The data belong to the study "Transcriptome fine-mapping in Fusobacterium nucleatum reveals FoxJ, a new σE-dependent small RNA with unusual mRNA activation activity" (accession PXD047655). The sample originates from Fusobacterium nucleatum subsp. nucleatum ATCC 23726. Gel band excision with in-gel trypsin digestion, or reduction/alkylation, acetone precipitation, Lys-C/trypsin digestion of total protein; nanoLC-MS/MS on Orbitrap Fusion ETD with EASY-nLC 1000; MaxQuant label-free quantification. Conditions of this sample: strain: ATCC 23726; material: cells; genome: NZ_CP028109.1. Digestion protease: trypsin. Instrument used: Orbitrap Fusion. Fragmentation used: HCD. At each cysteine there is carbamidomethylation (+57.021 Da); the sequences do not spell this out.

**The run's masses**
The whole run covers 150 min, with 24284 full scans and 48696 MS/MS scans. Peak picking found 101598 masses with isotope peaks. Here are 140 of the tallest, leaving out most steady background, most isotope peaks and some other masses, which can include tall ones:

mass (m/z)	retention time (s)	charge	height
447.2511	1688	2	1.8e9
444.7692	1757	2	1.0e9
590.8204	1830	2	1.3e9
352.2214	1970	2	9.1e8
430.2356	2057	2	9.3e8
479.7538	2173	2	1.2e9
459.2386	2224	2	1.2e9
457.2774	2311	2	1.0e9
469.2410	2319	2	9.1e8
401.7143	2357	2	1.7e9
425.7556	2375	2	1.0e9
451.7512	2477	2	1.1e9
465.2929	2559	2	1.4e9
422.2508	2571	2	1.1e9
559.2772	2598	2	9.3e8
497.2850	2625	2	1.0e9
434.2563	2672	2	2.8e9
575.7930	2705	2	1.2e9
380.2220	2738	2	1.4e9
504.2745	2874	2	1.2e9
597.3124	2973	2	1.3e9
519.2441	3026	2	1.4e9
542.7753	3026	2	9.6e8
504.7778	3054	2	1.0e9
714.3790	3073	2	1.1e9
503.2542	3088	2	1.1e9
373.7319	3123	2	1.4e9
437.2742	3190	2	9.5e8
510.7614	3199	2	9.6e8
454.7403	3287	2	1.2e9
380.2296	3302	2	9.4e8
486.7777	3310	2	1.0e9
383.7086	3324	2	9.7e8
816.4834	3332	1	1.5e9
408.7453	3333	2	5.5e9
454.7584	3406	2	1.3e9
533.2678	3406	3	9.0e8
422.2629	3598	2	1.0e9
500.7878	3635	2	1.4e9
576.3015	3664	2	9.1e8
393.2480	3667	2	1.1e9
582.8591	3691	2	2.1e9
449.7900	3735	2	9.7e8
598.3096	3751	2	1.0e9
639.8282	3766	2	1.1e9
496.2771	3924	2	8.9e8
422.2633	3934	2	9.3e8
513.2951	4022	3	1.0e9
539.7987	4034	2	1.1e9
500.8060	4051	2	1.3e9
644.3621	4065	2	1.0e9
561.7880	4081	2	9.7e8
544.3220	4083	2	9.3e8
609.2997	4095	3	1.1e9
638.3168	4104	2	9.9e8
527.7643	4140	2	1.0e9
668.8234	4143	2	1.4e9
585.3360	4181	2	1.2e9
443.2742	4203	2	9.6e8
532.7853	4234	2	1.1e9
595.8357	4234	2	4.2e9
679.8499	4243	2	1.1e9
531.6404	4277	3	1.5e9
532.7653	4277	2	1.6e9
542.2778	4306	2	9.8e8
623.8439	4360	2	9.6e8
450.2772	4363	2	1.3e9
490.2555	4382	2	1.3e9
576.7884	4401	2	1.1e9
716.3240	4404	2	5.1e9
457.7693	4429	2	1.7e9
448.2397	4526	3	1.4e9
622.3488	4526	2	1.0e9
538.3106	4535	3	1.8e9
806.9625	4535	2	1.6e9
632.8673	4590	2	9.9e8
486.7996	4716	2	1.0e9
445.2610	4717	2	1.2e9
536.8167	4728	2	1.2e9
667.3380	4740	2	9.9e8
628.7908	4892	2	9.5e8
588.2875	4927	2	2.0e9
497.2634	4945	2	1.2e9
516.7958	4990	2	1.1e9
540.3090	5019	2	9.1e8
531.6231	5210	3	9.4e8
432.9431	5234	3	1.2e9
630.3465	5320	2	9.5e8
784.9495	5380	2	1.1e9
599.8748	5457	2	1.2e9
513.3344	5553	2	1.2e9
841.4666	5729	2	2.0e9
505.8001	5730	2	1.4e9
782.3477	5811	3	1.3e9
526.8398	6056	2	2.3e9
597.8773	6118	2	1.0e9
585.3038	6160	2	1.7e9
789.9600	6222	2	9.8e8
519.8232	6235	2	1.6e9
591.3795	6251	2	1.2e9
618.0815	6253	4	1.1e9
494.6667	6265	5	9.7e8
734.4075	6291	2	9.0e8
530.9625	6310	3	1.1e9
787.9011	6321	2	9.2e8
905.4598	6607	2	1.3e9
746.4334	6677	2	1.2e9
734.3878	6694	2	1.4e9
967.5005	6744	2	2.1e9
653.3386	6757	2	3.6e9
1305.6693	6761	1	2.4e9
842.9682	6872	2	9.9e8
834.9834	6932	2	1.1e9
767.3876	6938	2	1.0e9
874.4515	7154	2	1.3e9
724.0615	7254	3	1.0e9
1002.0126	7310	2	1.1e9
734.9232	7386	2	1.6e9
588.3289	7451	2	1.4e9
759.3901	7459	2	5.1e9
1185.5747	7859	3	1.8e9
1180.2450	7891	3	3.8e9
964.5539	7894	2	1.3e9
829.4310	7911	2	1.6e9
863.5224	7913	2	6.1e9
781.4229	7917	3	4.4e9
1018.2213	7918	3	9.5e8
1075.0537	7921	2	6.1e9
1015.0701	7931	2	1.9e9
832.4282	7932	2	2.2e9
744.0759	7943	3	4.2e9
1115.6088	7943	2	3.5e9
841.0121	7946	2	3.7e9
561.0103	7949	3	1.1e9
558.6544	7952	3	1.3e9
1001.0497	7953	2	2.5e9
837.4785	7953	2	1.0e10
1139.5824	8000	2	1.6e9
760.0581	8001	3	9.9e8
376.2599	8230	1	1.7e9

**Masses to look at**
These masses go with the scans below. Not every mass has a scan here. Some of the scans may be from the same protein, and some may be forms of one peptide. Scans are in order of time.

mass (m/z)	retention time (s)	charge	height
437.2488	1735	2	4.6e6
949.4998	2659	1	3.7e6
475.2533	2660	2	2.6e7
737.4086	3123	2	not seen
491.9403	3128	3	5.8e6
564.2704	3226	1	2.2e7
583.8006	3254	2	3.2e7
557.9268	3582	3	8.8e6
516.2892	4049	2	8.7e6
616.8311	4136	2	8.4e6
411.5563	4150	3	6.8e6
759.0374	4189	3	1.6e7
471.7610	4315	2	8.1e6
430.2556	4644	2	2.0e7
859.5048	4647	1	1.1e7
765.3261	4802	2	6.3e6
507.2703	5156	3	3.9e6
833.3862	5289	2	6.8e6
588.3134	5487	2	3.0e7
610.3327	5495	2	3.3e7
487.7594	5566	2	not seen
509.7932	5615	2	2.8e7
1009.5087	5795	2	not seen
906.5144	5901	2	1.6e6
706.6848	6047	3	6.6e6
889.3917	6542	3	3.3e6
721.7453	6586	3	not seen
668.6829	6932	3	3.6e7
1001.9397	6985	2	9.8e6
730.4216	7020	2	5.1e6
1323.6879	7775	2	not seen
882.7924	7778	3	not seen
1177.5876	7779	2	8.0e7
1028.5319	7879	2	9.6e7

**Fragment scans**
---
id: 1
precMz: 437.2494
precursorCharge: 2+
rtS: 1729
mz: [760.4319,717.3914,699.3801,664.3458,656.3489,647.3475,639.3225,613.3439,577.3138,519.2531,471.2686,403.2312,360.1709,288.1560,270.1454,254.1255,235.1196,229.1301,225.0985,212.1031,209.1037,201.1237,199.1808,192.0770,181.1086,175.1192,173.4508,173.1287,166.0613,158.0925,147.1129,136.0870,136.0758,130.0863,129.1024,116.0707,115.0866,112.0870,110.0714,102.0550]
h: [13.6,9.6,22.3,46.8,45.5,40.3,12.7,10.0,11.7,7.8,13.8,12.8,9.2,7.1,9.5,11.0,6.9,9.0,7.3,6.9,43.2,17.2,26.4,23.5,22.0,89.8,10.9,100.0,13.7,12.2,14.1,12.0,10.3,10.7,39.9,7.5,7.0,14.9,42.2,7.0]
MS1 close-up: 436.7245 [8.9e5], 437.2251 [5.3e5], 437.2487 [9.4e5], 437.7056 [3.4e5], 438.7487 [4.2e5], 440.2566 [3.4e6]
Fragment assignments: {"y1": 175.1192, "y3": 403.2312, "b2": 201.1237, "b4": 471.2686, "b6": 699.3801, "y1-NH3": 158.0925, "y5-NH3": 656.3489, "a2": 173.1287, "immonium R-NH3": 112.0870}
Suggested sequence: SLNRIDR
Conf.: 0.80
Other candidates: something unlisted (0.20)
Source protein: WGR domain protein (HMPREF0397_0195, D5RAG0), if the peptide is right

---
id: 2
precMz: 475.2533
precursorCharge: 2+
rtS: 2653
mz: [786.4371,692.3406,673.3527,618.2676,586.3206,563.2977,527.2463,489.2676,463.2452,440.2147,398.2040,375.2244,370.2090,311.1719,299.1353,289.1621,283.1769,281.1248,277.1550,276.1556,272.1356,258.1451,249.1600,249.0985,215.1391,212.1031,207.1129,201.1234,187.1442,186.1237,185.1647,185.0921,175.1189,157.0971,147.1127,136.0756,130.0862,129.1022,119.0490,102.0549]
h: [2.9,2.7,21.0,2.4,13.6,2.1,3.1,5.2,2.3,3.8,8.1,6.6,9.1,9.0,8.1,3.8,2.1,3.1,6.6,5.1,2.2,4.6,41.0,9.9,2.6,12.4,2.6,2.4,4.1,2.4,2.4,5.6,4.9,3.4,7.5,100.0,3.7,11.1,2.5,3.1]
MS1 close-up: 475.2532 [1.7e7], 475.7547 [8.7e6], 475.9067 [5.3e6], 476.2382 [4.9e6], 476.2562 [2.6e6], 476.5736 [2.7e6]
Fragment assignments: {"y1": 147.1127, "y2": 276.1556, "y3": 375.2244, "y4": 489.2676, "y5": 586.3206, "y6": 673.3527, "y7": 786.4371, "b2": 277.1550, "y1-H2O": 129.1022, "y1-NH3": 130.0862, "y2-H2O": 258.1451, "a2": 249.1600, "internal-SP-CO": 157.0971, "internal-SP": 185.0921, "internal-LS": 201.1234, "internal-PN": 212.1031, "internal-SPN-H2O": 281.1248, "internal-SPN": 299.1353, "internal-PNV": 311.1719, "internal-SPNV": 398.2040, "internal-PNVE": 440.2147, "immonium E": 102.0549, "immonium Y": 136.0756}
Suggested sequence: YLSPNVEK
Conf.: 0.99
Source protein: WGR domain protein (HMPREF0397_0195, D5RAG0)

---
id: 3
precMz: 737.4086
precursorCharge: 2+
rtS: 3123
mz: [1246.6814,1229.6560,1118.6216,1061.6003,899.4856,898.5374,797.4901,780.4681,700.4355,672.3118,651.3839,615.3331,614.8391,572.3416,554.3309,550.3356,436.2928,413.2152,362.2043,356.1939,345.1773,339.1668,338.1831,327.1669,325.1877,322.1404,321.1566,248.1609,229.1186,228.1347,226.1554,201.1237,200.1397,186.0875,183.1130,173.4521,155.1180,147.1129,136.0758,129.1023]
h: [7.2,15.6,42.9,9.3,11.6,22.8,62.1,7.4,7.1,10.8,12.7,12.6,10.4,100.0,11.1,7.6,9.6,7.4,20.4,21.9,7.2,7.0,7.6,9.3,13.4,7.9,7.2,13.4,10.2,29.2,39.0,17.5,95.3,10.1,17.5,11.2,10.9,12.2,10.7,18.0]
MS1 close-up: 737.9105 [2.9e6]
Fragment assignments: {"y1": 147.1129, "y2": 248.1609, "y3": 362.2043, "y5": 572.3416, "y6": 700.4355, "y7": 797.4901, "y8": 898.5374, "y9": 1061.6003, "y10": 1118.6216, "y11": 1246.6814, "b2": 228.1347, "b3": 356.1939, "b4": 413.2152, "y1-H2O": 129.1023, "y3-NH3": 345.1773, "y5-H2O": 554.3309, "y7-NH3": 780.4681, "y11-NH3": 1229.6560, "y11-H2O²⁺": 614.8391, "y11-NH3²⁺": 615.3331, "b3-H2O": 338.1831, "b3-NH3": 339.1668, "a2": 200.1397, "internal-QG": 186.0875, "internal-PK": 226.1554, "internal-GYT": 322.1404, "internal-PIN": 325.1877, "internal-PKPI": 436.2928, "internal-PKPIN": 550.3356, "internal-PKPINT": 651.3839, "immonium Y": 136.0758}
Suggested sequence: NLQGYTPKPINTK
Conf.: 0.99
Source protein: Ribosome biogenesis GTPase YqeH (yqeH, D5RCM8)

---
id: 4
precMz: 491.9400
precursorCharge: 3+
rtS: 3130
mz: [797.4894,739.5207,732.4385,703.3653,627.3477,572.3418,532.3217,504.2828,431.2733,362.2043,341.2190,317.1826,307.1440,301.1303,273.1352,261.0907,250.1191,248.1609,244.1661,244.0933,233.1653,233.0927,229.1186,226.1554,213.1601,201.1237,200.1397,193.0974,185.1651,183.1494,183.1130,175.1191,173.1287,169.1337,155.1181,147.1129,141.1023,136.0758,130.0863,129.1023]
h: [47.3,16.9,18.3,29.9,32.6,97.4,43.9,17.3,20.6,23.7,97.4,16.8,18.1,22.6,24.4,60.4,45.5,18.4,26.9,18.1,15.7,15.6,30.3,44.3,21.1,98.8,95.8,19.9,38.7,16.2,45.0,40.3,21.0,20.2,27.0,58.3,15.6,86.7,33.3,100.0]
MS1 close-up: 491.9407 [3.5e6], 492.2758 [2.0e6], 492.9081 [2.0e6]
The same neutral mass as scan 3, in a different charge state and at about the same time. Recurring here: scan 3's y1, y2, y3, y5 and y7.
Fragment assignments: {"y1": 147.1129, "y2": 248.1609, "y3": 362.2043, "y5": 572.3418, "y7": 797.4894, "y1-H2O": 129.1023, "y1-NH3": 130.0863, "a2": 200.1397, "immonium Y": 136.0758}
Suggested sequence: NLQGYTPKPINTK
Conf.: 0.90
Source protein: Ribosome biogenesis GTPase YqeH (yqeH, D5RCM8)

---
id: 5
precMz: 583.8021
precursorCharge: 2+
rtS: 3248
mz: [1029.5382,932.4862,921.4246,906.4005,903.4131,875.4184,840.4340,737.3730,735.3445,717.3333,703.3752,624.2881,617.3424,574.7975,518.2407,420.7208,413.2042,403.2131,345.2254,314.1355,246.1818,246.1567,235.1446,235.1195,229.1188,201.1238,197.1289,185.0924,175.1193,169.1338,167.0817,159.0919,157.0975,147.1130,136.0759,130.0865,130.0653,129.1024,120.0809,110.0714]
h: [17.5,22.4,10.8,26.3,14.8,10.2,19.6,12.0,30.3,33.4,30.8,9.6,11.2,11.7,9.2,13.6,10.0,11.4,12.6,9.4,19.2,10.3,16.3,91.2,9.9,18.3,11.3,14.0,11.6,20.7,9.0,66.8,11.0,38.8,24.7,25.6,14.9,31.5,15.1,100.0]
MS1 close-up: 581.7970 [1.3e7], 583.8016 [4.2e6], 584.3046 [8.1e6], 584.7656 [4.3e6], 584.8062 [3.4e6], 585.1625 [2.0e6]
Fragment assignments: {"y1": 147.1130, "y2": 246.1818, "y5": 617.3424, "y8": 932.4862, "y9": 1029.5382, "b2": 235.1195, "b7": 735.3445, "b8": 921.4246, "y1-H2O": 129.1024, "y1-NH3": 130.0865, "b7-H2O": 717.3333, "b8-H2O": 903.4131, "precursor-H2O²⁺": 574.7975, "internal-PS-CO": 157.0975, "internal-PS-H2O": 167.0817, "internal-PS": 185.0924, "internal-EV-CO": 201.1238, "internal-EV": 229.1188, "internal-PSE": 314.1355, "internal-PSEV": 413.2042, "immonium H": 110.0714, "immonium W": 159.0919}
Suggested sequence: HPSEVANWVK
Conf.: 0.99
Source protein: Ribosome biogenesis GTPase YqeH (yqeH, D5RCM8)

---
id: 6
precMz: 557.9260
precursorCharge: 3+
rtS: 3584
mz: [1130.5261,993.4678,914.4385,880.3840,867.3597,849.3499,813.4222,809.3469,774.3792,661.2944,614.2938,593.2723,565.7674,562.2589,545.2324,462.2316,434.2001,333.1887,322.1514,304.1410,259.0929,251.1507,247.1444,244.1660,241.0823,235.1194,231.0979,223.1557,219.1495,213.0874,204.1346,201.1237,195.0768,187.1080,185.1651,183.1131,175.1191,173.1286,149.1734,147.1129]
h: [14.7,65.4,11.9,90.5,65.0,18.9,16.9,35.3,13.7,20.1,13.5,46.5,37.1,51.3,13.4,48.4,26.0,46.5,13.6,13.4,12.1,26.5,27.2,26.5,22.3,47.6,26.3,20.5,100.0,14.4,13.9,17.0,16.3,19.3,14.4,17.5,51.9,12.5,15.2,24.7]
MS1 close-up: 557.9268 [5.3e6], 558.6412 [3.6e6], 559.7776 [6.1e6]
Fragment assignments: {"y1": 175.1191, "y3": 333.1887, "y4": 462.2316, "y5": 593.2723, "y7": 809.3469, "y8": 880.3840, "y9": 993.4678, "y10": 1130.5261, "y10²⁺": 565.7674, "y11²⁺": 614.2938, "b2": 259.0929, "b2-H2O": 241.0823, "b6-H2O": 661.2944, "b7-H2O": 774.3792, "a2": 231.0979, "internal-VS": 187.1080, "internal-HL-CO": 223.1557, "internal-PH": 235.1194, "internal-HL": 251.1507, "internal-SPH-H2O": 304.1410, "internal-SPH": 322.1514}
Suggested sequence: EEVSPHLASEMEGTR
Conf.: 0.99
Source protein: a variant or close relative of ATP-dependent dethiobiotin synthetase BioD (bioD, Q8RET9)

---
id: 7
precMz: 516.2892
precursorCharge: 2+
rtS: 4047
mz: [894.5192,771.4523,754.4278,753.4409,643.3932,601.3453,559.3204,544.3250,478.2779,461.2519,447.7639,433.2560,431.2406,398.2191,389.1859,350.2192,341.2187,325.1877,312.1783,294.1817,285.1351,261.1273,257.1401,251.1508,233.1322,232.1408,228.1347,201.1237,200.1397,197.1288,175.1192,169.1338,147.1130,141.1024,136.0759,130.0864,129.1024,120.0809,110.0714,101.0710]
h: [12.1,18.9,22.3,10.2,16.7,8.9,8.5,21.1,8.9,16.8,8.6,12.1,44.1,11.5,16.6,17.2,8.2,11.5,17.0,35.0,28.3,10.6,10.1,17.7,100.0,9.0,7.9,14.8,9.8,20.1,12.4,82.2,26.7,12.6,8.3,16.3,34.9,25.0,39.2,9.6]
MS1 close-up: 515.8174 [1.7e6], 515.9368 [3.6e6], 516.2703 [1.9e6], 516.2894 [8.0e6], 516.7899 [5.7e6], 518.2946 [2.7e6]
Fragment assignments: {"y1": 147.1130, "y2": 294.1817, "y3": 431.2406, "y4": 544.3250, "y5": 643.3932, "y6": 771.4523, "b2": 261.1273, "b3": 389.1859, "y1-H2O": 129.1024, "y1-NH3": 130.0864, "y6-NH3": 754.4278, "b2-CH4SO": 197.1288, "b3-CH4SO": 325.1877, "a2": 233.1322, "internal-QV-CO": 200.1397, "internal-QV": 228.1347, "internal-LH": 251.1508, "internal-HF-CO": 257.1401, "internal-HF": 285.1351, "internal-IQV": 341.2187, "internal-VLH": 350.2192, "internal-LHF": 398.2191, "internal-QVLH": 478.2779, "immonium Q": 101.0710, "immonium H": 110.0714, "immonium F": 120.0809}
Suggested sequence: M(+15.99)IQVLHFK
Conf.: 0.99
Source protein: WGR domain protein (HMPREF0397_0195, D5RAG0)

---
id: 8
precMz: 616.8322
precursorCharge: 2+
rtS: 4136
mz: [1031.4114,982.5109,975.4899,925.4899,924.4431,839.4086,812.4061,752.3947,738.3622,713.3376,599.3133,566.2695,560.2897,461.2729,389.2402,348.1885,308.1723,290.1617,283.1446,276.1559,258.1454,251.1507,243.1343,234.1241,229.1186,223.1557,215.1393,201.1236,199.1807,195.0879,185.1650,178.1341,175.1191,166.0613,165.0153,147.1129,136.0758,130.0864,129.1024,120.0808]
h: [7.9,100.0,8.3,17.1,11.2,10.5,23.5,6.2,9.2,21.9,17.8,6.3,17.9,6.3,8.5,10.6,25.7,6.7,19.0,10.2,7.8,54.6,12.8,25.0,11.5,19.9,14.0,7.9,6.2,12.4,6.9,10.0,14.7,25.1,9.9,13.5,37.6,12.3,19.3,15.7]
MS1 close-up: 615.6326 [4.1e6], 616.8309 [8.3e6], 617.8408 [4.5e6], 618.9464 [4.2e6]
Fragment assignments: {"y1": 175.1191, "y4": 566.2695, "y5": 713.3376, "y6": 812.4061, "y7": 925.4899, "y8": 982.5109, "y9²⁺": 560.2897, "b2": 251.1507, "b3": 308.1723, "b3-H2O": 290.1617, "a2": 223.1557, "internal-HG": 195.0879, "immonium F": 120.0808, "immonium Y": 136.0758}
Suggested sequence: LHGLVFNNYR
Conf.: 0.99
Source protein: ATP-dependent dethiobiotin synthetase BioD (bioD, Q8RET9)

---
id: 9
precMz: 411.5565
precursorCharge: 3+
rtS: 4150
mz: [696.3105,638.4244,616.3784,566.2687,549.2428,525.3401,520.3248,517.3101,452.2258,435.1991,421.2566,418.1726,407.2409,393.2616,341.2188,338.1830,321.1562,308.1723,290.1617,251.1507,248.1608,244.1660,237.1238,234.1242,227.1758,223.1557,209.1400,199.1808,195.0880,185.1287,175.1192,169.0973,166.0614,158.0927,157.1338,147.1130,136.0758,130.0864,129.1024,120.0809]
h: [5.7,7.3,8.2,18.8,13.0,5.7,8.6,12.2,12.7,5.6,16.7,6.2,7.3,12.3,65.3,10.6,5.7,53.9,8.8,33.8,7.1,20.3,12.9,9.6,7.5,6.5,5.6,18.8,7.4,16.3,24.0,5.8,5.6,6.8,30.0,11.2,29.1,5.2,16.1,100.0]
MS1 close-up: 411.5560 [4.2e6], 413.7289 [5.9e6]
The same neutral mass as scan 8, in a different charge state and at about the same time. Recurring here: that scan's b2, b3, y1 and y4.
Fragment assignments: {"y1": 175.1192, "y2": 338.1830, "y3": 452.2258, "y4": 566.2687, "b2": 251.1507, "b3": 308.1723, "b4": 421.2566, "b5": 520.3248, "y1-NH3": 158.0927, "y2-NH3": 321.1562, "y3-NH3": 435.1991, "y4-NH3": 549.2428, "y5-NH3": 696.3105, "b3-H2O": 290.1617, "a2": 223.1557, "a4": 393.2616, "internal-HG": 195.0880, "internal-HGLV": 407.2409, "immonium F": 120.0809, "immonium Y": 136.0758}
Suggested sequence: LHGLVFNNYR
Conf.: 0.99
Source protein: ATP-dependent dethiobiotin synthetase BioD (bioD, Q8RET9)

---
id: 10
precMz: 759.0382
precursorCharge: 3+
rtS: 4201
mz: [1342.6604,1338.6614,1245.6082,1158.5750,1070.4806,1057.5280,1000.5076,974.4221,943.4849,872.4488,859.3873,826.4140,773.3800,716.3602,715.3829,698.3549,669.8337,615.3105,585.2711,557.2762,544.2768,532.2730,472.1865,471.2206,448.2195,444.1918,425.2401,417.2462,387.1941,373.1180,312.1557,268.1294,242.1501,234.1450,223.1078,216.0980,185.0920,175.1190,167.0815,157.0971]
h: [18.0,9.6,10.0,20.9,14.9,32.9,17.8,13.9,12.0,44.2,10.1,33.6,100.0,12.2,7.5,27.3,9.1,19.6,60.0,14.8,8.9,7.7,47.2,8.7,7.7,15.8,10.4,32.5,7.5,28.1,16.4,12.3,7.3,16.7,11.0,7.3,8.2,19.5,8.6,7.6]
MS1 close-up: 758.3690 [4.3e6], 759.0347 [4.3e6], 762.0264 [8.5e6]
Fragment assignments: no ion series assigned
Suggested sequence: no peptide assigned

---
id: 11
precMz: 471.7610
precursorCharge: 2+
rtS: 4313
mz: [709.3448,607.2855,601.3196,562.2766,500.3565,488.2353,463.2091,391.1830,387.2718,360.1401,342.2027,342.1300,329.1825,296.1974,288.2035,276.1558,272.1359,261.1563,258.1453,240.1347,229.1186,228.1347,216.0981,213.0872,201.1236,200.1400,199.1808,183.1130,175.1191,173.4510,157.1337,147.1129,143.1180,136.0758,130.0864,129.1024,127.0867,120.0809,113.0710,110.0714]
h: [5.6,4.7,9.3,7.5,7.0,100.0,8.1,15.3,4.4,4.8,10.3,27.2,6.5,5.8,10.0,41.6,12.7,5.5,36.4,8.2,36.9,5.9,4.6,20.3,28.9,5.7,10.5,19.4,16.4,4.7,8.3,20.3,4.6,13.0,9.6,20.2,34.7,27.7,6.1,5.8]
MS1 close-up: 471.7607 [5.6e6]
Fragment assignments: {"y1": 147.1129, "y2": 276.1558, "y3": 391.1830, "y4": 488.2353, "y5": 601.3196, "b2": 229.1186, "b3": 342.2027, "y1-H2O": 129.1024, "y1-NH3": 130.0864, "y2-H2O": 258.1453, "a2": 201.1236, "internal-PD": 213.0872, "internal-PDE": 342.1300}
Suggested sequence: LDLIPDEK
Conf.: 0.99
Source protein: Ribosome biogenesis GTPase YqeH (yqeH, D5RCM8)

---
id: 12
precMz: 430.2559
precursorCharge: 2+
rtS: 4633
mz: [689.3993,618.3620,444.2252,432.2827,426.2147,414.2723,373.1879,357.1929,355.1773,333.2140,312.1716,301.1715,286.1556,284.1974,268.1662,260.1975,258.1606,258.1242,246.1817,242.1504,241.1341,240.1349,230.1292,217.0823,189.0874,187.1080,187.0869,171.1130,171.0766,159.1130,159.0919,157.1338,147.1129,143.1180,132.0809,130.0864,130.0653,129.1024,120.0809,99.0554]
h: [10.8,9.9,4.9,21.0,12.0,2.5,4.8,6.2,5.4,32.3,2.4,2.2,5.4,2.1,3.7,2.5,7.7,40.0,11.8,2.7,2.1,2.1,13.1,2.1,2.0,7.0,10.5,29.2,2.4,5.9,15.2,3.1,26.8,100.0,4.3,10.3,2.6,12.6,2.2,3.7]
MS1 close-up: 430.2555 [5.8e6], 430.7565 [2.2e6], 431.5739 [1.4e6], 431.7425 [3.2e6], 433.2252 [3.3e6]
Fragment assignments: {"y1": 147.1129, "y2": 246.1817, "y3": 333.2140, "y4": 432.2827, "y5": 618.3620, "y6": 689.3993, "b2": 171.1130, "b3": 242.1504, "y1-H2O": 129.1024, "y1-NH3": 130.0864, "y4-H2O": 414.2723, "y5-NH3²⁺": 301.1715, "a2": 143.1180, "internal-VS-CO": 159.1130, "internal-VS": 187.1080, "internal-AW-CO": 230.1292, "internal-AW": 258.1242, "internal-WV-CO": 258.1606, "internal-WV": 286.1556, "internal-WVS-H2O": 355.1773, "internal-AWV": 357.1929, "internal-WVS": 373.1879, "internal-AWVS": 444.2252, "immonium W": 159.0919}
Suggested sequence: GLAWVSVK
Conf.: 0.99
Source protein: Ribosome biogenesis GTPase YqeH (yqeH, D5RCM8)

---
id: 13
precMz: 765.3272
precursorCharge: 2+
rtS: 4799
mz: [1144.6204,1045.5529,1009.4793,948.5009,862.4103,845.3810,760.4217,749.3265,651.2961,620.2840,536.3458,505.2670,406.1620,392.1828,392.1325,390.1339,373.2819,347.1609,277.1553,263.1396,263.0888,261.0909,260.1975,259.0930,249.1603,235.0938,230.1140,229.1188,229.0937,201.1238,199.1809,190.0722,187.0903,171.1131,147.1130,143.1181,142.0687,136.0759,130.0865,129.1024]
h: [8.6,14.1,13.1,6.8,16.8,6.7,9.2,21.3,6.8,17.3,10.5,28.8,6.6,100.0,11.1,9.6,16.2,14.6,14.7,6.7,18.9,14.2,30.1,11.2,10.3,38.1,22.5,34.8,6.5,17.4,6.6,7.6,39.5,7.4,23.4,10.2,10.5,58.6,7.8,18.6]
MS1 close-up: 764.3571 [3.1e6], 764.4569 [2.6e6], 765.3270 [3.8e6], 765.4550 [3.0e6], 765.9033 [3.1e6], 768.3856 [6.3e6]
Fragment assignments: {"y1": 147.1130, "y5": 620.2840, "y6": 749.3265, "y7": 862.4103, "y8": 1009.4793, "b2": 263.0888, "b3": 392.1325, "y1-H2O": 129.1024, "y1-NH3": 130.0865, "y7-NH3": 845.3810, "a2": 235.0938, "internal-MEE": 390.1339, "internal-EEF": 406.1620}
Suggested sequence: MMEEFLENNNMK
Conf.: 0.99
Source protein: 3-oxoacyl-(Acyl carrier protein) synthase III (fabH2, D5RCS7)

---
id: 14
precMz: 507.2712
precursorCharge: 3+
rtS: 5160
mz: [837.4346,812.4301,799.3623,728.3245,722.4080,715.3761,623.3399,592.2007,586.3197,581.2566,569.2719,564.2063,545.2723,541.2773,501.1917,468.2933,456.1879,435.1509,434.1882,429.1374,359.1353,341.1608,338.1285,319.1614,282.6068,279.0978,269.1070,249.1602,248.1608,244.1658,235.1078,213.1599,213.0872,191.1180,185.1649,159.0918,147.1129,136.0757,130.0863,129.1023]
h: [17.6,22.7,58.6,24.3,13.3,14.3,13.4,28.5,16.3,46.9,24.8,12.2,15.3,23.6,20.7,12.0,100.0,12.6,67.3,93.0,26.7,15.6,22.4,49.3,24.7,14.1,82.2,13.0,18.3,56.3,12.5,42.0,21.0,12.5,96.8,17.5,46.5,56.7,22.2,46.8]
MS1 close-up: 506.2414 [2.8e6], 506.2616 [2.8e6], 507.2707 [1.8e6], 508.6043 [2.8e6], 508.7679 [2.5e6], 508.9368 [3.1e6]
Fragment assignments: {"y1": 147.1129, "y2": 248.1608, "y5": 623.3399, "y6": 722.4080, "y7": 837.4346, "b6": 586.3197, "y1-H2O": 129.1023, "y1-NH3": 130.0863, "y10-NH3²⁺": 545.2723}
Suggested sequence: DGKLTAPDVDFLTK
Conf.: 0.90
Source protein: ATP-dependent dethiobiotin synthetase BioD (bioD, Q8RET9)
Likely co-fragmented peptide: MHCYIPGWDIPK (3+), giving y2 244.1658, b2 269.1070, b3 429.1374, b4 592.2007, y6 715.3761, y7 812.4301

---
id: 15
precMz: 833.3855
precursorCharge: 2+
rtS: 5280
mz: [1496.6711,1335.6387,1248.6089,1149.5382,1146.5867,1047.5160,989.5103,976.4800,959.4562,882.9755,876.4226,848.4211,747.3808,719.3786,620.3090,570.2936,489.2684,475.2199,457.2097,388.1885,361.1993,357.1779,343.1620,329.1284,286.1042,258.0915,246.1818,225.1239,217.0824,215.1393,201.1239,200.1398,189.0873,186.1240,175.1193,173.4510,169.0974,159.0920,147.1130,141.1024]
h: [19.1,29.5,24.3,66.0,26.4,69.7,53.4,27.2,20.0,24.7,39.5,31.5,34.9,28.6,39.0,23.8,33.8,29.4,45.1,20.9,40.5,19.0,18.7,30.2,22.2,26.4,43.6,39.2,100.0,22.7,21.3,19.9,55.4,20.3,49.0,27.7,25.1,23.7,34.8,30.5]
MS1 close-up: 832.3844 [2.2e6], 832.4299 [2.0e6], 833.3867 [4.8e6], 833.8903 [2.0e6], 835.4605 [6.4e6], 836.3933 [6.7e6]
Fragment assignments: no ion series assigned
Suggested sequence: no peptide assigned
Seems to contain ions of: APCSVCIETGVEWR (2+), giving b2 169.0974, y1 175.1193, b3 329.1284, y2 361.1993, y6 747.3808, y7 876.4226, y8 989.5103, y9 1149.5382, y10 1248.6089, y11 1335.6387

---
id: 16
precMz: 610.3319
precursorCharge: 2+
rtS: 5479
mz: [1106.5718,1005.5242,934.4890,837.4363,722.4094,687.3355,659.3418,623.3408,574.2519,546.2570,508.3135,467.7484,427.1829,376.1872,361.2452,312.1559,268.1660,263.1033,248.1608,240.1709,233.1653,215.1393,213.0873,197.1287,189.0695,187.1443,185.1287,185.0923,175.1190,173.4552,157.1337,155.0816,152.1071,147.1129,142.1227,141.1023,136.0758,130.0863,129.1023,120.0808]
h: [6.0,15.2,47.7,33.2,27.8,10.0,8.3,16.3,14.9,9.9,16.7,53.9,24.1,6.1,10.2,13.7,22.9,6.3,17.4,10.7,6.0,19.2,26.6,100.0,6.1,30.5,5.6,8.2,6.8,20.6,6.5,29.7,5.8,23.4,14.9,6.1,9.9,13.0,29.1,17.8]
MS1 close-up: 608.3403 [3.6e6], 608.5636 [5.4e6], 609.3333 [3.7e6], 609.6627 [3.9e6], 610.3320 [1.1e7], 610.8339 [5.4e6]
Compared with scan 14, the neutral mass is about 300.14 Da lighter. Shared peaks include scan 14's y1, y2, y5, y6 and y7.
Fragment assignments: {"y1": 147.1129, "y2": 248.1608, "y3": 361.2452, "y4": 508.3135, "y5": 623.3408, "y6": 722.4094, "y7": 837.4363, "y8": 934.4890, "y8²⁺": 467.7484, "y9": 1005.5242, "y10": 1106.5718, "b2": 215.1393, "y1-H2O": 129.1023, "y1-NH3": 130.0863, "b2-H2O": 197.1287, "b3-H2O": 268.1660, "a2": 187.1443, "internal-PD-CO": 185.0923, "internal-PD": 213.0873, "internal-DF": 263.1033, "internal-PDV": 312.1559, "internal-DFL": 376.1872, "internal-PDVD": 427.1829, "internal-PDVDF": 574.2519, "internal-PDVDFL": 687.3355, "immonium F": 120.0808}
Suggested sequence: LTAPDVDFLTK
Conf.: 0.99
Source protein: ATP-dependent dethiobiotin synthetase BioD (bioD, Q8RET9)

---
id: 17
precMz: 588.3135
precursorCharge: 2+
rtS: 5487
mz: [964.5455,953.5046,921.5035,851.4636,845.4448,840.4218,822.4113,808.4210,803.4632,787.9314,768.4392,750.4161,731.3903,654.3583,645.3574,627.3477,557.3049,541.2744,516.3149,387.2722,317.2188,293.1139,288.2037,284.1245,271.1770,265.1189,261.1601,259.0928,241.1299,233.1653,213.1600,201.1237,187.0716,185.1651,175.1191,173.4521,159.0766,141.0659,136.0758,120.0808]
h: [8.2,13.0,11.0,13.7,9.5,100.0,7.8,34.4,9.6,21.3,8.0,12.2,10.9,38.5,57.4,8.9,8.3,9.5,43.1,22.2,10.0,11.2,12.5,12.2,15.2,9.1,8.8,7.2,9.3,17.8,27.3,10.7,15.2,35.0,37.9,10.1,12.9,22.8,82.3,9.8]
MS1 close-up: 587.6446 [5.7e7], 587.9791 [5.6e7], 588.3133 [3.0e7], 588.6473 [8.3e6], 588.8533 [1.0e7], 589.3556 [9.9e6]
Fragment assignments: no ion series assigned
Suggested sequence: unidentified
Seems to contain ions of: ADLTRPADIYEEVIR (3+), giving y1 175.1191, b2 187.0716, y2 288.2037, y3 387.2722, y4 516.3149, b5 557.3049, y5 645.3574, b6 654.3583, y6 808.4210, b8 840.4218, y7 921.5035, b9 953.5046

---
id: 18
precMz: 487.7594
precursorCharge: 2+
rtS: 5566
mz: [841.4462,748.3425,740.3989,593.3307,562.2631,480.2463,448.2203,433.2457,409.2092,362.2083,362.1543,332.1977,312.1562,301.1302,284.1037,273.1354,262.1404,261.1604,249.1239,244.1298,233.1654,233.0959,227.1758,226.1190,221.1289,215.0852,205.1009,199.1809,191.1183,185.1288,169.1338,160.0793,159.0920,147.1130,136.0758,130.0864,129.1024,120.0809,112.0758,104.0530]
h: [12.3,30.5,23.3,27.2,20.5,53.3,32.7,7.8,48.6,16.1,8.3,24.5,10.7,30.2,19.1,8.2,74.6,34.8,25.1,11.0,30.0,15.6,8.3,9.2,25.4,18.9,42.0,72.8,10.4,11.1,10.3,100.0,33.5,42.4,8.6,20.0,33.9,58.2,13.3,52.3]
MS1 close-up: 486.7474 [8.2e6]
Fragment assignments: {"y1": 147.1130, "y2": 262.1404, "y3": 448.2203, "y4": 562.2631, "y5": 748.3425, "b2": 227.1758, "y1-H2O": 129.1024, "y1-NH3": 130.0864, "y2-H2O": 244.1298, "a2": 199.1809, "immonium W": 159.0920}
Suggested sequence: LIWNWDK
Conf.: 0.99
Source protein: WGR domain protein (HMPREF0397_0195, D5RAG0)
Likely co-fragmented peptide: MTFLAFDK (2+), giving b2 233.0959, y3 409.2092, y4 480.2463, y5 593.3307, y6 740.3989, y7 841.4462

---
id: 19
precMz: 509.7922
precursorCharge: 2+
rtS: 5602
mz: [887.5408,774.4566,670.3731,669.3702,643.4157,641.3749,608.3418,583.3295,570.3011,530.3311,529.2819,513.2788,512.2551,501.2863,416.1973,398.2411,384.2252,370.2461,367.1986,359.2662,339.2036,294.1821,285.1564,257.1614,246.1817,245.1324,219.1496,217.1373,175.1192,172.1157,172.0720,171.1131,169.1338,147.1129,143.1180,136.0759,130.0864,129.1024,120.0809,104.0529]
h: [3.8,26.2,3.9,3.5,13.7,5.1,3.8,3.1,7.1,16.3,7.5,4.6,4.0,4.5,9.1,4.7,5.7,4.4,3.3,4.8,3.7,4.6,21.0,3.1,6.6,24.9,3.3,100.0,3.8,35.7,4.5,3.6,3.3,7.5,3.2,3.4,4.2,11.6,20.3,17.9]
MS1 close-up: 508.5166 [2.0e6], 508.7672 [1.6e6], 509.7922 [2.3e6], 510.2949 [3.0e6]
Fragment assignments: {"y1": 147.1129, "y2": 246.1817, "y3": 359.2662, "y5": 530.3311, "y6": 643.4157, "y7": 774.4566, "y8": 887.5408, "b2": 245.1324, "y1-H2O": 129.1024, "y1-NH3": 130.0864, "a2": 217.1373, "precursor-NH3²⁺": 501.2863, "internal-IG-CO": 143.1180, "internal-IG": 171.1131, "internal-GN": 172.0720, "internal-IGN": 285.1564, "internal-GNLV": 384.2252, "internal-IGNL": 398.2411, "internal-MIGN": 416.1973, "immonium M": 104.0529}
Suggested sequence: MIMIGNLVK
Conf.: 0.99
Source protein: Ribosome biogenesis GTPase YqeH (yqeH, D5RCM8)

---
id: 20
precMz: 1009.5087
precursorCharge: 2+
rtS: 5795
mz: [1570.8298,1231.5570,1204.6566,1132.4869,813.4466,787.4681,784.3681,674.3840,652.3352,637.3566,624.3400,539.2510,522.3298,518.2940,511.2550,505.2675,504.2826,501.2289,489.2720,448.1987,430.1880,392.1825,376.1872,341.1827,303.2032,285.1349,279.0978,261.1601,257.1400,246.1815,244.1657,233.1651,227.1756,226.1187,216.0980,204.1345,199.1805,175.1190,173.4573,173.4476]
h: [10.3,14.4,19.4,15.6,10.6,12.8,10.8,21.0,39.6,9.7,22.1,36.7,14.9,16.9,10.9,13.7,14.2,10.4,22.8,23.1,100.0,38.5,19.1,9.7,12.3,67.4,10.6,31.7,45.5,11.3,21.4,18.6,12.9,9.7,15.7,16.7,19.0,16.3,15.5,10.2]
Fragment assignments: {"y2": 204.1345, "y3": 303.2032, "y5": 518.2940, "y7": 674.3840, "y8": 787.4681, "y16": 1570.8298, "b2": 285.1349, "b3": 448.1987, "b9²⁺": 501.2289, "b10": 1132.4869, "b11": 1231.5570, "b3-H2O": 430.1880, "a2": 257.1400, "internal-TN": 216.0980}
Suggested sequence: HFYPDGVNAMVIGVTNVGK
Conf.: 0.99
Source protein: Ribosome biogenesis GTPase YqeH (yqeH, D5RCM8)

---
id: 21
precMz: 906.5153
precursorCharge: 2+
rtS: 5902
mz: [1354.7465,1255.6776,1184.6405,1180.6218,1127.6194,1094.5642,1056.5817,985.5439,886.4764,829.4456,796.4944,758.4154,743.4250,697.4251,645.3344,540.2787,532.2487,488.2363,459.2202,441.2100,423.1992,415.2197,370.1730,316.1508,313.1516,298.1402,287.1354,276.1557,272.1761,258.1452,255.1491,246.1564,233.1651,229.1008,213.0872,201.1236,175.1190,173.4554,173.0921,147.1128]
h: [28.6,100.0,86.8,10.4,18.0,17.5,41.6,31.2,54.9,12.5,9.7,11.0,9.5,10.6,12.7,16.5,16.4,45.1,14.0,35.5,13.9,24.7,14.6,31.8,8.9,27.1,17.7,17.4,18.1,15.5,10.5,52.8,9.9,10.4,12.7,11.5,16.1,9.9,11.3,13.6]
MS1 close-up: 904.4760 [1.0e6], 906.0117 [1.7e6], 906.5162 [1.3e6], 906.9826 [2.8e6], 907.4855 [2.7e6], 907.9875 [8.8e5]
Fragment assignments: {"y1": 147.1128, "y2": 276.1557, "y4": 488.2363, "b3": 316.1508, "b4": 415.2197, "y2-H2O": 258.1452, "b3-H2O": 298.1402}
Suggested sequence: DSIVIVNKLDLIPDEK at M+1
Conf.: 0.90
Source protein: Ribosome biogenesis GTPase YqeH (yqeH, D5RCM8)

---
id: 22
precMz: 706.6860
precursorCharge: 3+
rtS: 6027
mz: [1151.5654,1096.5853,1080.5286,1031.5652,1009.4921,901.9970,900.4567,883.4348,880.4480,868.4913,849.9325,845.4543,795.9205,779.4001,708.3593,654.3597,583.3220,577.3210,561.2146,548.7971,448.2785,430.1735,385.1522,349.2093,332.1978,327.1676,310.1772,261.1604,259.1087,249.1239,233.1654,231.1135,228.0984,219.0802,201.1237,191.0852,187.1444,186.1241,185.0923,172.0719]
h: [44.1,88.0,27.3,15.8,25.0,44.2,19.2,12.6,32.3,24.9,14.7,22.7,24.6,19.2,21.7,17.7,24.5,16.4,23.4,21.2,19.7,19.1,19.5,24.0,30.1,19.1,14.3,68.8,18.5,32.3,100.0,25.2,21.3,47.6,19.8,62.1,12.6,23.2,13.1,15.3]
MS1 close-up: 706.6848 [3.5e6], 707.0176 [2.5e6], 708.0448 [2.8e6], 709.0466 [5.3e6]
Fragment assignments: {"y5": 583.3220, "y6": 654.3597, "y8": 868.4913, "y10": 1096.5853, "y10²⁺": 548.7971, "b2-H2O": 259.1087, "b4-H2O": 430.1735, "b5-H2O": 561.2146, "a2": 249.1239}
Suggested sequence: EFGNMVSASVPMTLAHGLEK
Conf.: 0.60
Other candidates: something unlisted (0.40)
Source protein: 3-oxoacyl-(Acyl carrier protein) synthase III (fabH2, D5RCS7), if the peptide is right

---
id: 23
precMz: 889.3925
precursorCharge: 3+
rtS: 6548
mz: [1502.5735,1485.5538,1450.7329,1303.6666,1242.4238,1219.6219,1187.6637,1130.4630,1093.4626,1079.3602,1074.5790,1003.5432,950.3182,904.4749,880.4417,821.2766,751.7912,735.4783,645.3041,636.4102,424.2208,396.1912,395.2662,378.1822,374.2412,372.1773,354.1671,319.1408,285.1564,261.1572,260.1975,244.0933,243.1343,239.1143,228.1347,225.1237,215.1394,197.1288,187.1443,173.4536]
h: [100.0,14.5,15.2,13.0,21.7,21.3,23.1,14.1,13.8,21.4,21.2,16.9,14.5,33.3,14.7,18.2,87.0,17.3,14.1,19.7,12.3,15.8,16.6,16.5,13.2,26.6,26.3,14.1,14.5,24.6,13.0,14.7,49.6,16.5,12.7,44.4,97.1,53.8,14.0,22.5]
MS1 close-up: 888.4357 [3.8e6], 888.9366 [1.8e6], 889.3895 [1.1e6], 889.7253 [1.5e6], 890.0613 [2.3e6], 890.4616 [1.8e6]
Fragment assignments: {"y2": 261.1572, "y3": 424.2208, "y8": 1130.4630, "y11": 1502.5735, "y11²⁺": 751.7912, "b2": 243.1343, "b3": 372.1773, "y11-NH3": 1485.5538, "b2-H2O": 225.1237, "b3-H2O": 354.1671, "a2": 215.1394, "internal-LGN": 285.1564, "internal-GNF": 319.1408, "internal-FFT-H2O": 378.1822, "internal-FFT": 396.1912, "internal-PCDCCK": 821.2766}
Suggested sequence: ELELGNFFTIPCDCCKEEYNK
Conf.: 0.90
Source protein: Ribosome biogenesis GTPase YqeH (yqeH, D5RCM8)

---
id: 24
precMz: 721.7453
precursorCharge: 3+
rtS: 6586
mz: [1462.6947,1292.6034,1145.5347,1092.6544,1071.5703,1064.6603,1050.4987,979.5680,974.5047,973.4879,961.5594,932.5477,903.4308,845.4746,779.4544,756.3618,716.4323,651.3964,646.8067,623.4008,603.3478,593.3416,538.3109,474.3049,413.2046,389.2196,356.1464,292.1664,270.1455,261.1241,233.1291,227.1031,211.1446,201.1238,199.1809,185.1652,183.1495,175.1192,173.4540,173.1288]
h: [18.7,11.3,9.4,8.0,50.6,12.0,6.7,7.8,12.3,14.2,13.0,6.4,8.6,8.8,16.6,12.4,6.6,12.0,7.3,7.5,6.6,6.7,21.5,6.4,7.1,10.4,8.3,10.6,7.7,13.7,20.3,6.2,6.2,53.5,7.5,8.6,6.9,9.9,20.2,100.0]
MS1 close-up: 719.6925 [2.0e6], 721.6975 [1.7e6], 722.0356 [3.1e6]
Fragment assignments: {"y1": 175.1192, "y4": 474.3049, "y5": 603.3478, "y6": 716.4323, "y7": 845.4746, "y9": 1071.5703, "b5": 538.3109, "b6": 651.3964, "b7": 779.4544, "b9": 979.5680, "b10": 1092.6544, "b9-H2O": 961.5594, "a6": 623.4008, "a10": 1064.6603, "internal-PEE": 356.1464}
Suggested sequence: RGPLNIQVTLPEEIEISVR
Conf.: 0.99
Source protein: Ribosome biogenesis GTPase YqeH (yqeH, D5RCM8)

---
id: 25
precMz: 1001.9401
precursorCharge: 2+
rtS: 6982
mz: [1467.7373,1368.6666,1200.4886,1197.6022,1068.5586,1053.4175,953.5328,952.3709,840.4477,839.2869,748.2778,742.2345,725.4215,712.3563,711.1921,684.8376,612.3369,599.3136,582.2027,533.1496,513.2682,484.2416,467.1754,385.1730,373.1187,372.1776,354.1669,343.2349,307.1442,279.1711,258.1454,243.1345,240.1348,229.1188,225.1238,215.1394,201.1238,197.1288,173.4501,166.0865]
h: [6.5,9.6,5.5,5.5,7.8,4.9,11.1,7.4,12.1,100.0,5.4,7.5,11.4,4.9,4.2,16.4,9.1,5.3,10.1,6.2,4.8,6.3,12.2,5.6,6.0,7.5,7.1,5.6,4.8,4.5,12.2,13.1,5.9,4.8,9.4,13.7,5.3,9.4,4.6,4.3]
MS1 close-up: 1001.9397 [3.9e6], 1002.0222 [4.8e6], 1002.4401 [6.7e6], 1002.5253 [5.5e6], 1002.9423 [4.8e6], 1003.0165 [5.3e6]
Against scan 23, this peptide measures about 663.29 Da lighter. The peaks in common include scan 23's b2 and b3. Shifted by that mass: scan 23's y8 to 467.1754 (y3 here), y11 to 839.2869 (y6 here).
Fragment assignments: {"y2": 307.1442, "y3": 467.1754, "y4": 582.2027, "y5": 742.2345, "y6": 839.2869, "y7": 952.3709, "y8": 1053.4175, "y9": 1200.4886, "b2": 243.1345, "b3": 372.1776, "b2-H2O": 225.1238, "b3-H2O": 354.1669, "a2": 215.1394, "internal-PCD": 373.1187, "internal-PCDC": 533.1496}
Suggested sequence: ELELGNFFTIPCDCCK
Conf.: 0.99
Source protein: Ribosome biogenesis GTPase YqeH (yqeH, D5RCM8)

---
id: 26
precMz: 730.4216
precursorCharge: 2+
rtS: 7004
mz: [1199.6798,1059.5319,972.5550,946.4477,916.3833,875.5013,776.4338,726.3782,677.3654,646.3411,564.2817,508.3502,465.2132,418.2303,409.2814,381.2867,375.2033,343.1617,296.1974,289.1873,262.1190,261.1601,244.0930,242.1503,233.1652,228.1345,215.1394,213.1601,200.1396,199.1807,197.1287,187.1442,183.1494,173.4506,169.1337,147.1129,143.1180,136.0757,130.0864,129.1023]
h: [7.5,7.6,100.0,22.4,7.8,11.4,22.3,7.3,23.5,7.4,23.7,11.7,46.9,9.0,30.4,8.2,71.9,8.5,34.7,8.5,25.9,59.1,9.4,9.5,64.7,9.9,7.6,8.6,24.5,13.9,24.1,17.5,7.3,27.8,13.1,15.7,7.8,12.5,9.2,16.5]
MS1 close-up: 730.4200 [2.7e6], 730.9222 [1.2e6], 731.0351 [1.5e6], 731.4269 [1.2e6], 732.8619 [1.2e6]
Fragment assignments: {"y1": 147.1129, "y4": 465.2132, "y5": 564.2817, "y6": 677.3654, "y7": 776.4338, "y8": 875.5013, "y9": 972.5550, "y11": 1199.6798, "b2": 261.1601, "b3": 375.2033, "y1-H2O": 129.1023, "y1-NH3": 130.0864, "a2": 233.1652, "internal-PV-CO": 169.1337, "internal-PV": 197.1287, "internal-NL-CO": 200.1396, "internal-VL": 213.1601, "internal-NL": 228.1345, "internal-FN": 262.1190, "internal-PVV": 296.1974, "internal-LPVV": 409.2814, "internal-PVVLV": 508.3502}
Suggested sequence: LFNLPVVLVCGTK
Conf.: 0.99
Source protein: ATP-dependent dethiobiotin synthetase BioD (bioD, Q8RET9)
Likely co-fragmented peptide: ENNEQVMAVLIGENLDEAAK (3+), giving b2 244.0930, y3 289.1873, y4 418.2303, y6 646.3411, b8 916.3833, y9 946.4477, y10 1059.5319

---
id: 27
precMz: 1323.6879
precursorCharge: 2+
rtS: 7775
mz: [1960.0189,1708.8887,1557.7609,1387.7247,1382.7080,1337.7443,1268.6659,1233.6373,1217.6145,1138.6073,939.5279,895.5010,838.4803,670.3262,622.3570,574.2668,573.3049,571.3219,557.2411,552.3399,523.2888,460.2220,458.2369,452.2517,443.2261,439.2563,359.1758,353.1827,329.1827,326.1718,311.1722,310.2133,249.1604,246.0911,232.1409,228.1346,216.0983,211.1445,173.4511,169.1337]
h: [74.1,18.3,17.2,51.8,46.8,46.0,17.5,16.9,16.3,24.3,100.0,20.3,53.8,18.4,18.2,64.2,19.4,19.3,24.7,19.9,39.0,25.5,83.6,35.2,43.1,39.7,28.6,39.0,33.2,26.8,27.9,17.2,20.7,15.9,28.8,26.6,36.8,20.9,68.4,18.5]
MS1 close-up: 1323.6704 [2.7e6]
Fragment assignments: {"y2": 232.1409, "y4": 458.2369, "y5": 571.3219, "y8": 838.4803, "y9": 939.5279, "y11": 1217.6145, "y13": 1387.7247, "y18": 1960.0189, "b2": 216.0983, "b3": 329.1827, "b4": 443.2261, "b5": 574.2668, "b3-H2O": 311.1722, "b5-NH3": 557.2411, "b6-NH3": 670.3262, "internal-IP": 211.1445, "internal-LN": 228.1346, "internal-NM": 246.0911, "internal-LNM": 359.1758, "internal-TLNM": 460.2220, "internal-PFTNI": 573.3049}
Suggested sequence: NTLNMIPFTNIGLYDTPGLIPEGR
Conf.: 0.99
Source protein: Ribosome biogenesis GTPase YqeH (yqeH, D5RCM8)

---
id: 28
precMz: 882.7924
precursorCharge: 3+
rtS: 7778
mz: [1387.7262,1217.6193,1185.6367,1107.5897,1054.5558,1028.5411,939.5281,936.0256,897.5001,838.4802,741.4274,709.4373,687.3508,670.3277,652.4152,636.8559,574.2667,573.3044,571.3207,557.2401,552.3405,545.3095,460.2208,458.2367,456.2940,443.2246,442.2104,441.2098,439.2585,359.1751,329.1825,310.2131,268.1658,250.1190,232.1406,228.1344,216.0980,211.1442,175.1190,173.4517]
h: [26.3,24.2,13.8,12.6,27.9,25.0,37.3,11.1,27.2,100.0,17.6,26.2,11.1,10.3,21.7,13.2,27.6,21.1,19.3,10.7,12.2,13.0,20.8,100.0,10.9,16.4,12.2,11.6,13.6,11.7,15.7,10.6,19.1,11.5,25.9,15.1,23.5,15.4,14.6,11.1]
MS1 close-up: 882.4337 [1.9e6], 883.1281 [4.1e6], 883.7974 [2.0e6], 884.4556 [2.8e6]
Same neutral mass as scan 27, at another charge and at about the same time. Shared peaks include that scan's b5, y2, y4, y5, y8, y9, y11 and y13.
Fragment assignments: {"y1": 175.1190, "y2": 232.1406, "y4": 458.2367, "y5": 571.3207, "y7": 741.4274, "y8": 838.4802, "y9": 939.5281, "y10": 1054.5558, "y11": 1217.6193, "y13": 1387.7262, "b2": 216.0980, "b3": 329.1825, "b4": 443.2246, "b5": 574.2667, "b6": 687.3508, "y4-NH3": 441.2098, "y19-NH3²⁺": 1028.5411, "b5-NH3": 557.2401, "b6-NH3": 670.3277, "internal-IP": 211.1442, "internal-LN": 228.1344, "internal-PGL": 268.1658, "internal-LNM": 359.1751, "internal-TLNM": 460.2208, "internal-PFTNI": 573.3044}
Suggested sequence: NTLNMIPFTNIGLYDTPGLIPEGR
Conf.: 0.99
Source protein: Ribosome biogenesis GTPase YqeH (yqeH, D5RCM8)

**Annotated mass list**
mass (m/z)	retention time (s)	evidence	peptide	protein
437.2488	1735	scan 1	SLNRIDR (uncertain)	WGR domain protein (D5RAG0), if the peptide is right
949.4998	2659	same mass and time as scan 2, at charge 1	YLSPNVEK	WGR domain protein (D5RAG0)
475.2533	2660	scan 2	YLSPNVEK	WGR domain protein (D5RAG0)
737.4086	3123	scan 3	NLQGYTPKPINTK	yqeH
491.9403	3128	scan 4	NLQGYTPKPINTK	yqeH
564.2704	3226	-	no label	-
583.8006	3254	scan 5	HPSEVANWVK	yqeH
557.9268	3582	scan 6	EEVSPHLASEMEGTR	a variant or close relative of bioD
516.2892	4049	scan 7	M(+15.99)IQVLHFK	WGR domain protein (D5RAG0)
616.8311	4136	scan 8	LHGLVFNNYR	bioD
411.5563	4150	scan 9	LHGLVFNNYR	bioD
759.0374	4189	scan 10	no label	-
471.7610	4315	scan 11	LDLIPDEK	yqeH
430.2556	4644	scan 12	GLAWVSVK	yqeH
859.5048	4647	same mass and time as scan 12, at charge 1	GLAWVSVK	yqeH
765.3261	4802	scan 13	MMEEFLENNNMK	fabH2
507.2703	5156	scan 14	DGKLTAPDVDFLTK	bioD
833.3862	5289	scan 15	no label	-
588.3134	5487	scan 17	no label	-
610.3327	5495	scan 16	LTAPDVDFLTK	bioD
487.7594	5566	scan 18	LIWNWDK	WGR domain protein (D5RAG0)
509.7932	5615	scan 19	MIMIGNLVK	yqeH
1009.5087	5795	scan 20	HFYPDGVNAMVIGVTNVGK	yqeH
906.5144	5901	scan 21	DSIVIVNKLDLIPDEK at M+1	yqeH
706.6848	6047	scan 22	EFGNMVSASVPMTLAHGLEK (uncertain)	fabH2, if the peptide is right
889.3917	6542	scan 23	ELELGNFFTIPCDCCKEEYNK	yqeH
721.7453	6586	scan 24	RGPLNIQVTLPEEIEISVR	yqeH
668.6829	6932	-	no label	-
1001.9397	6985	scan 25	ELELGNFFTIPCDCCK	yqeH
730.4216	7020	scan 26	LFNLPVVLVCGTK	bioD
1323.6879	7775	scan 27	NTLNMIPFTNIGLYDTPGLIPEGR	yqeH
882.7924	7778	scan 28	NTLNMIPFTNIGLYDTPGLIPEGR	yqeH
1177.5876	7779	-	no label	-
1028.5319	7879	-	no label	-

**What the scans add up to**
- Scans 2, 7 and 18: 3 peptides of WGR domain protein (HMPREF0397_0195, D5RAG0). These scans cover residues 1-8, 154-161 and 225-231 of its 254 residues. Scan 1 may belong here too.
- Scans 3, 4, 5, 11, 12, 19, 20, 21, 23, 24, 25, 27 and 28: 11 peptides of Ribosome biogenesis GTPase YqeH (yqeH, D5RCM8). These scans cover residues 18-30, 96-121, 154-172, 197-220, 251-259, 292-312 and 332-358 of its 366 residues.
- Scans 6, 8, 9, 14, 16 and 26: 5 peptides of ATP-dependent dethiobiotin synthetase BioD (bioD, Q8RET9) or of its close relatives.